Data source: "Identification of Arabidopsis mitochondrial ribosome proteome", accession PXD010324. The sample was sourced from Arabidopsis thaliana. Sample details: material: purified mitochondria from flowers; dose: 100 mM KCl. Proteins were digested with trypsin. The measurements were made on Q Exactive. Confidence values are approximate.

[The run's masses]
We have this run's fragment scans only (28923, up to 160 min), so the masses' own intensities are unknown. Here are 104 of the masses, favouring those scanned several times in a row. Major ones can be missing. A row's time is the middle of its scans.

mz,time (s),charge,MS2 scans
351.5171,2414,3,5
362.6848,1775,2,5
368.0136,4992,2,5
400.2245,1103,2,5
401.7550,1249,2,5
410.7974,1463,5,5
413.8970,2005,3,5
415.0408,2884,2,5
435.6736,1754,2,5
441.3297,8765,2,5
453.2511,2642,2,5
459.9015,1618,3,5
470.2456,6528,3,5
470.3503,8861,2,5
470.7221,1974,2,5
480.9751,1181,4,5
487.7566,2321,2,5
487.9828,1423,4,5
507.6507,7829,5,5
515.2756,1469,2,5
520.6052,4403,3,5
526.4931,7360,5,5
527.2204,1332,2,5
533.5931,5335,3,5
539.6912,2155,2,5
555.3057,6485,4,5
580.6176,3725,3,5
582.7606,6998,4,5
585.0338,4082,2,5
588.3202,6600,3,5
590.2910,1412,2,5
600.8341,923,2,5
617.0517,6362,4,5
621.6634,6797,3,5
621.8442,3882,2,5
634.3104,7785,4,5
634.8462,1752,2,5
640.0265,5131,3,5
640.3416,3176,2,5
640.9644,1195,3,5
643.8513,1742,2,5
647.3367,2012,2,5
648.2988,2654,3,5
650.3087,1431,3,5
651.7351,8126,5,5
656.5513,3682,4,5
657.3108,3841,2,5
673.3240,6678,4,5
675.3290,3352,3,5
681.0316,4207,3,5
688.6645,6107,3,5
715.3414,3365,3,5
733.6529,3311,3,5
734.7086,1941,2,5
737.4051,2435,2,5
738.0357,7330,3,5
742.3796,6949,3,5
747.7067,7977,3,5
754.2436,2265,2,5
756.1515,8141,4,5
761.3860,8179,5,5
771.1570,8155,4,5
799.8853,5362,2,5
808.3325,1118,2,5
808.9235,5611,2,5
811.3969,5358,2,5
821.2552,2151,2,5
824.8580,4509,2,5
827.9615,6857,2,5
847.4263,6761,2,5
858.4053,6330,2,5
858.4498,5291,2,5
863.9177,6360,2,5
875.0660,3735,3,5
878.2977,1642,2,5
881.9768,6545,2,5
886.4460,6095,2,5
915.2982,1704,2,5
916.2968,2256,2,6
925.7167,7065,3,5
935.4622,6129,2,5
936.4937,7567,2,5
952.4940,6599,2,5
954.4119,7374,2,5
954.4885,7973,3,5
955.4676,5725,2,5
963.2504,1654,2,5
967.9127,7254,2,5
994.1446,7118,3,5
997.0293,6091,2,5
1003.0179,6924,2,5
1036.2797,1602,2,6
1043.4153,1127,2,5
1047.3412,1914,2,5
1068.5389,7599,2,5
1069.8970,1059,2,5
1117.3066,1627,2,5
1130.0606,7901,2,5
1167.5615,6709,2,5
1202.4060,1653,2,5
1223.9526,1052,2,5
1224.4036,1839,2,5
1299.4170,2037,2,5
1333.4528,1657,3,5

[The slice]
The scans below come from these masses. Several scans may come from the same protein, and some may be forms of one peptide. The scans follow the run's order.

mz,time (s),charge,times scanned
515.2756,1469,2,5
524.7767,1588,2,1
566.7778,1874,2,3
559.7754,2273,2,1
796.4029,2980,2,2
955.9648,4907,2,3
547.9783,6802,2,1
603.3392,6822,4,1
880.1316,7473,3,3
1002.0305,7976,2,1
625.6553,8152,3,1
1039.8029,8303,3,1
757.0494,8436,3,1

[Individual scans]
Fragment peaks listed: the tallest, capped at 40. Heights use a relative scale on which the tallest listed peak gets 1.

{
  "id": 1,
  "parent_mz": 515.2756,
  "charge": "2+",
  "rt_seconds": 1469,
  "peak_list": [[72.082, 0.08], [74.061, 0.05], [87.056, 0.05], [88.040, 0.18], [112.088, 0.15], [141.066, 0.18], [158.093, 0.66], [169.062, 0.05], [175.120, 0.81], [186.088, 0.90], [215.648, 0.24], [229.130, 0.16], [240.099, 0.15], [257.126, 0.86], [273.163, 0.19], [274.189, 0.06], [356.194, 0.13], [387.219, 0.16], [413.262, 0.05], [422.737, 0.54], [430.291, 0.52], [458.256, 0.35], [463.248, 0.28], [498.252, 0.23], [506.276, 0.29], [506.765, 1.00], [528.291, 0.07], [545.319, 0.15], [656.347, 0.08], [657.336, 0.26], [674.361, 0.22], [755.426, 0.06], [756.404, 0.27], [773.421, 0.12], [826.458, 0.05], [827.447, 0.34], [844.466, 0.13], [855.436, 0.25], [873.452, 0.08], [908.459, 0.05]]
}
Best hit: NAAVEDVRR
Confidence in the match: high
Source protein: hypothetical protein (AT9943_LOCUS15222, A0A7G2EZJ7)
Labelled peaks:
72.082  immonium V
87.056  a1
88.040  immonium D
112.088  immonium R-NH3
158.093  a2
169.062  b2-NH3
175.120  y1
186.088  b2
229.130  a3
240.099  b3-NH3
257.126  b3
273.163  y4++
356.194  b4
387.219  y6++
413.262  y3-NH3
422.737  y7++
430.291  y3
458.256  y8++
506.276  prec-H2O++
506.765  prec-NH3++
528.291  y4-NH3
545.319  y4
656.347  y5-H2O
657.336  y5-NH3
674.361  y5
755.426  y6-H2O
756.404  y6-NH3
826.458  y7-H2O
827.447  y7-NH3
844.466  y7
855.436  b8

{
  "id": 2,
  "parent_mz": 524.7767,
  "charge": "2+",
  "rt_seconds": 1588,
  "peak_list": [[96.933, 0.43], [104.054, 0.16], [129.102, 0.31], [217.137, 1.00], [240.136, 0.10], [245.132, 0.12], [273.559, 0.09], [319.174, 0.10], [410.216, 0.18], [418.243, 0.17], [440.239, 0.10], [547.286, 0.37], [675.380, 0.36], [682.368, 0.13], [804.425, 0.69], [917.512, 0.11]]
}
Best hit: MIEKEVGSR
Confidence in the match: high
Source protein: DEAD-box ATP-dependent RNA helicase 9, mitochondrial (RH9, Q9LUW6)
Labelled peaks:
104.054  immonium M
217.137  a2
245.132  b2
319.174  y3
418.243  y4
547.286  y5
675.380  y6
804.425  y7
917.512  y8

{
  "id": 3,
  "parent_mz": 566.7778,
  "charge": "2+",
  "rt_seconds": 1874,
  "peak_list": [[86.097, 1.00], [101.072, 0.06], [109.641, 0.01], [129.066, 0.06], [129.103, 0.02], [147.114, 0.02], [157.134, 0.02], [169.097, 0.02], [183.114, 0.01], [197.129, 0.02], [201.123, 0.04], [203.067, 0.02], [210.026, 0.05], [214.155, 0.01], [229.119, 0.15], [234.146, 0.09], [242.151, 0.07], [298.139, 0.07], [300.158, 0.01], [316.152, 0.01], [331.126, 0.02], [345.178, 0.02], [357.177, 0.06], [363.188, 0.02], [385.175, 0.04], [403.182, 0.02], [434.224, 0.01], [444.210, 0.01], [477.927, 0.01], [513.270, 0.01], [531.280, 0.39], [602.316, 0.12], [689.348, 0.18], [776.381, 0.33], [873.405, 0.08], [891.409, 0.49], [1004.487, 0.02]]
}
Best hit: GAIDSSAPAESK
Confidence in the match: high
Source protein: Uncharacterized protein T12C14_230 (T12C14_230, Q9LZN7)
Labelled peaks:
86.097  immonium L/I
101.072  a2
129.066  b2
129.103  y1-H2O
147.114  y1
169.097  internal AP
201.123  internal ID-CO
203.067  internal DS
214.155  a3
229.119  internal ID
234.146  y2
242.151  b3
298.139  internal PAE
300.158  internal AID
316.152  internal IDS
345.178  y7++
357.177  b4
363.188  y3
385.175  internal PAES
403.182  internal IDSS
434.224  y4
444.210  b5
513.270  y5-H2O
531.280  y5
602.316  y6
689.348  y7
776.381  y8
873.405  y9-H2O
891.409  y9
1004.487  y10

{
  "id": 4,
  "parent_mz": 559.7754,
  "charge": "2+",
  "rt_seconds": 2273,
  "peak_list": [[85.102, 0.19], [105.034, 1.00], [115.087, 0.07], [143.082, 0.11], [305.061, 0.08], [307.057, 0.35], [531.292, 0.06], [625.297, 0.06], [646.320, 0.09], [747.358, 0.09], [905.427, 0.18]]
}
Best hit: AAAGTTDLADGR
Confidence in the match: fairly high
Source protein: Haloacid dehalogenase-like hydrolase (HAD) superfamily protein (AXX17_At4g37960, A0A178V5K6)
Labelled peaks:
115.087  a2
143.082  b2
531.292  y5
646.320  y6
747.358  y7
905.427  y9

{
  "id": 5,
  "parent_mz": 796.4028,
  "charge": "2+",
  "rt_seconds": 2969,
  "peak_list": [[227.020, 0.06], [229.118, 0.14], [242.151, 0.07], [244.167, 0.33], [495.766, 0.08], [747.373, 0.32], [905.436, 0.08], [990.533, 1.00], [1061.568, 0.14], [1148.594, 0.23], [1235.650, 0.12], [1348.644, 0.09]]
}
Relative to scan 3, the neutral mass is about 459.25 Da heavier. Shared peaks include scan 3's b3. Shifted by that mass: scan 3's y5 to 990.533 (y9 here), y6 to 1061.568 (y10 here), y7 to 1148.594 (y11 here), y8 to 1235.650 (y12 here).
Best hit: GAIDSSAPAESKAYPK
Confidence in the match: fairly high
Source protein: Uncharacterized protein T12C14_230 (T12C14_230, Q9LZN7)
Labelled peaks:
229.118  internal ID
242.151  b3
244.167  y2
495.766  y9++
990.533  y9
1061.568  y10
1148.594  y11
1235.650  y12
1348.644  b14

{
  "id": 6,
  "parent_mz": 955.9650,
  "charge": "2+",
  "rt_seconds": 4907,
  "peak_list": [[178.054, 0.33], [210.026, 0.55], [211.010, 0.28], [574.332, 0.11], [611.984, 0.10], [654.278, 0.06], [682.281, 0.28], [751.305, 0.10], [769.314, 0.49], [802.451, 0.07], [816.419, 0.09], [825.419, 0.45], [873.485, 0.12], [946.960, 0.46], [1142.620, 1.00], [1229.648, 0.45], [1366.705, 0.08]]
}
Best hit: SSSPADHSPATAVEAITNR
Confidence in the match: fairly high
Source protein: hypothetical protein (AT9943_LOCUS15222, A0A7G2EZJ7)
Labelled peaks:
574.332  y5
682.281  b7
751.305  b8-H2O
769.314  b8
802.451  y7
816.419  y16-H2O++
825.419  y16++
873.485  y8
946.960  prec-H2O++
1142.620  y11
1229.648  y12
1366.705  y13

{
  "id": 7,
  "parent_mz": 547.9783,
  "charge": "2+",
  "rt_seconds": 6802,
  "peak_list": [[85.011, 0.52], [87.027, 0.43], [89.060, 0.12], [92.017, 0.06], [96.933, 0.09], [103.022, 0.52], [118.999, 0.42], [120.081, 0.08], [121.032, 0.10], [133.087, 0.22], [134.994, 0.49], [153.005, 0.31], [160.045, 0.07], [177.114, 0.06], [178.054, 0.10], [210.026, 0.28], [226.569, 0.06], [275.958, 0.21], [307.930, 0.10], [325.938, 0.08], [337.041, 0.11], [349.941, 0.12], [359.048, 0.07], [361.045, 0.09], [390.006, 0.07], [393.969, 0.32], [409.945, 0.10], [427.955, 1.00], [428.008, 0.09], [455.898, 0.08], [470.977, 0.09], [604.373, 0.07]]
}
Best hit: no peptide assigned

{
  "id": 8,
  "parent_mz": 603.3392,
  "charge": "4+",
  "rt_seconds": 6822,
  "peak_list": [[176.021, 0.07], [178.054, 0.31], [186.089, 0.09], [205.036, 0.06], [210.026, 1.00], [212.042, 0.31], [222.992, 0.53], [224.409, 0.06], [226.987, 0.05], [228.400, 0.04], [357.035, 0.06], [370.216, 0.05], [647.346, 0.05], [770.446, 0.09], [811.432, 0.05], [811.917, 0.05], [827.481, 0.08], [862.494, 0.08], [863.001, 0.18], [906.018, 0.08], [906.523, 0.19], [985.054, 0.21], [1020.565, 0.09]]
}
Best hit: ALNAAGTSAILRLPENSPTWAKK as its M+1 isotope
Confidence in the match: low
Source protein: hypothetical protein (AT9943_LOCUS15222, A0A7G2EZJ7), if the peptide is right
Labelled peaks:
370.216  b4
770.446  y13++
862.494  y15++
863.001  y15++ isotope
906.018  y16++
906.523  y16++ isotope
985.054  y18++
1020.565  y19++

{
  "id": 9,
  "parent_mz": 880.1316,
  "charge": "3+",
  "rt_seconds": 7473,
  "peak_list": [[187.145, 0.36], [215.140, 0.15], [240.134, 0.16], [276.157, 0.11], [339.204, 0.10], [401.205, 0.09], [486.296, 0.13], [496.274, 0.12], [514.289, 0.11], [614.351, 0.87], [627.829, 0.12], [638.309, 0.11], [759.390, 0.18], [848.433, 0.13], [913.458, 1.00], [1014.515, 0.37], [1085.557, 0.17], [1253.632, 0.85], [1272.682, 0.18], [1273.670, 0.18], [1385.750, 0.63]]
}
Best hit: TLEGLIAESKTEIPAATPSDPQLKE
Confidence in the match: fairly high
Source protein: Probable NADH dehydrogenase [ubiquinone] 1 alpha subcomplex subunit 5, mitochondrial (At5g52840, Q9FLX7)
Labelled peaks:
187.145  a2
215.140  b2
240.134  internal PAA
276.157  y2
339.204  internal PQL
401.205  b4
486.296  a5
496.274  b5-H2O
514.289  b5
614.351  y5
627.829  b12-H2O++
913.458  y8
1014.515  y9
1085.557  y10
1253.632  y12
1272.682  b12
1385.750  b13

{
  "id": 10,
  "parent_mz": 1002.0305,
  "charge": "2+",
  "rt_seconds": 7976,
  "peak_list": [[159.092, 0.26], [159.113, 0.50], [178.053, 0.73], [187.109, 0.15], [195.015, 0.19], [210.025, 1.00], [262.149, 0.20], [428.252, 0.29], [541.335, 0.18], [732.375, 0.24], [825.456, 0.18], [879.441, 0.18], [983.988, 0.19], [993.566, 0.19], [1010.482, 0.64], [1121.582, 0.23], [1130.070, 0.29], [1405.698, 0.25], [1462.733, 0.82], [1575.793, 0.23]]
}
Best hit: KALDLGPQGIMFPMIESR
Confidence in the match: fairly high
Source protein: hypothetical protein (AT9943_LOCUS15222, A0A7G2EZJ7)
Labelled peaks:
262.149  y2
428.252  b4
541.335  b5
732.375  y6
879.441  y7
993.566  b10
1010.482  y8
1405.698  y12
1462.733  y13
1575.793  y14

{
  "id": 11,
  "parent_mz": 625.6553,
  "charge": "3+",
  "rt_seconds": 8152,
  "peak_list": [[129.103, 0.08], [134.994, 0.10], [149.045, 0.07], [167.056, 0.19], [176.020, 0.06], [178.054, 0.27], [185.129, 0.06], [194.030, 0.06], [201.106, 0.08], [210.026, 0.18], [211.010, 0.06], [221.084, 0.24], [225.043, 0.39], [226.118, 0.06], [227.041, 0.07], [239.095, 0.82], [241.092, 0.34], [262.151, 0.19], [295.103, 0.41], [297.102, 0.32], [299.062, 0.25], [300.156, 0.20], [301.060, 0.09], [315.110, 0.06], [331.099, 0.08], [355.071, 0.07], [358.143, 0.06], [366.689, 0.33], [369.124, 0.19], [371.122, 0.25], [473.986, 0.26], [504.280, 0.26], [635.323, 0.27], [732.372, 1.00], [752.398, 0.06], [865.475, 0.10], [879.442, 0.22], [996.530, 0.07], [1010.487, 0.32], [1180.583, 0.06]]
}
Against scan 10, the neutral mass is about 128.10 Da lighter. Shared peaks include that scan's y2, y6, y7 and y8. Moved by the same mass: that scan's b4 to 300.156 (b3 here), b10 to 865.475 (b9 here).
Best hit: ALDLGPQGIMFPMIESR
Confidence in the match: high
Source protein: hypothetical protein (AT9943_LOCUS15222, A0A7G2EZJ7)
Labelled peaks:
185.129  b2
262.151  y2
300.156  b3
366.689  y6++
504.280  y4
635.323  y5
732.372  y6
752.398  b8
865.475  b9
879.442  y7
996.530  b10
1010.487  y8
1180.583  y10

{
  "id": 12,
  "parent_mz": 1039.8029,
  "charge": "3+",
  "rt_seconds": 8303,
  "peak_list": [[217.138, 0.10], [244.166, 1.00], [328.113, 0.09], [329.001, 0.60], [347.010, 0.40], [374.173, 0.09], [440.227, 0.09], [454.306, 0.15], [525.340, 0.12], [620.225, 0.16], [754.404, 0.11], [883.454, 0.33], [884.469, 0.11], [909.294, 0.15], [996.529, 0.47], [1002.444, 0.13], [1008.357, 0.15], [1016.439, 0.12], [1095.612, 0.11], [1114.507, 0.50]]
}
Best hit: MIEWDPWGVPDDYEC[Carbamidomethyl]EVIENDAPIPK
Confidence in the match: fairly high
Source protein: Probable NADH dehydrogenase [ubiquinone] 1 alpha subcomplex subunit 5, mitochondrial (At5g52840, Q9FLX7)
Labelled peaks:
217.138  a2
244.166  y2
328.113  internal PDD
374.173  b3
440.227  internal PWGV
454.306  y4
525.340  y5
620.225  internal PDDYE
754.404  y7
883.454  y8
996.529  y9
1002.444  y17++
1095.612  y10
1114.507  b9

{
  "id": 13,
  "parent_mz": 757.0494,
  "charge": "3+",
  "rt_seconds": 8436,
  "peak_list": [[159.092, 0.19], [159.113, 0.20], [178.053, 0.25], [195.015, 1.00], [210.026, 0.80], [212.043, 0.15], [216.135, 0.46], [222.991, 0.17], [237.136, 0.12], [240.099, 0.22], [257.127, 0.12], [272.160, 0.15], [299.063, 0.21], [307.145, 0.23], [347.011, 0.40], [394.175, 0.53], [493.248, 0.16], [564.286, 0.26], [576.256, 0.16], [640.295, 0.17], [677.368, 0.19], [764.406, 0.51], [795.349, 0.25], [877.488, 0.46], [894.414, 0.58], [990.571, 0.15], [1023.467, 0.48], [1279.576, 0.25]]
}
Best hit: VHNWEEVEQQILSLAVSKC[Carbamidomethyl]
Confidence in the match: high
Source protein: Haloacid dehalogenase-like hydrolase (HAD) superfamily protein (AXX17_At4g37960, A0A178V5K6)
Labelled peaks:
159.092  immonium W
216.135  internal SK
237.136  b2
257.127  internal QQ
272.160  internal SLA
307.145  y2
394.175  y3
493.248  y4
564.286  y5
576.256  b9++
640.295  b10++
677.368  y6
764.406  y7
795.349  b6
877.488  y8
894.414  b7
990.571  y9
1023.467  b8
1279.576  b10

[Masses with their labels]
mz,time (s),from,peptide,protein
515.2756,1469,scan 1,NAAVEDVRR,hypothetical protein (A0A7G2EZJ7)
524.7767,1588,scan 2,MIEKEVGSR,RH9
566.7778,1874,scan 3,GAIDSSAPAESK,Uncharacterized protein T12C14_230 (Q9LZN7)
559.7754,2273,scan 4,AAAGTTDLADGR,Haloacid dehalogenase-like hydrolase (HAD) superfamily protein (A0A178V5K6)
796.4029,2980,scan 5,GAIDSSAPAESKAYPK,Uncharacterized protein T12C14_230 (Q9LZN7)
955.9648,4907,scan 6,SSSPADHSPATAVEAITNR,hypothetical protein (A0A7G2EZJ7)
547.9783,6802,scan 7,not assigned,-
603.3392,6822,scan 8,ALNAAGTSAILRLPENSPTWAKK as its M+1 isotope (uncertain),"hypothetical protein (A0A7G2EZJ7), if the peptide is right"
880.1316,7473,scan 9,TLEGLIAESKTEIPAATPSDPQLKE,At5g52840
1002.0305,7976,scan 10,KALDLGPQGIMFPMIESR,hypothetical protein (A0A7G2EZJ7)
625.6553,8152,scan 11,ALDLGPQGIMFPMIESR,hypothetical protein (A0A7G2EZJ7)
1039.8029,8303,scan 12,MIEWDPWGVPDDYEC[Carbamidomethyl]EVIENDAPIPK,At5g52840
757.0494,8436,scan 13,VHNWEEVEQQILSLAVSKC[Carbamidomethyl],Haloacid dehalogenase-like hydrolase (HAD) superfamily protein (A0A178V5K6)

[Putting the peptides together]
- Scans 1, 6, 10 and 11: 4 peptides of hypothetical protein (AT9943_LOCUS15222, A0A7G2EZJ7). These scans cover residues 57-75, 156-173 and 321-329 of its 358 residues. Scan 8 may belong here too.
- Scans 3 and 5: 2 peptides of Uncharacterized protein T12C14_230 (T12C14_230, Q9LZN7). These scans cover residues 186-201 of its 342 residues.
- Scans 4 and 13: 2 peptides of Haloacid dehalogenase-like hydrolase (HAD) superfamily protein (AXX17_At4g37960, A0A178V5K6). These scans cover residues 125-136 and 336-354 of its 354 residues.
- Scans 9 and 12: 2 peptides of Probable NADH dehydrogenase [ubiquinone] 1 alpha subcomplex subunit 5, mitochondrial (At5g52840, Q9FLX7). These scans cover residues 103-128 and 145-169 of its 169 residues.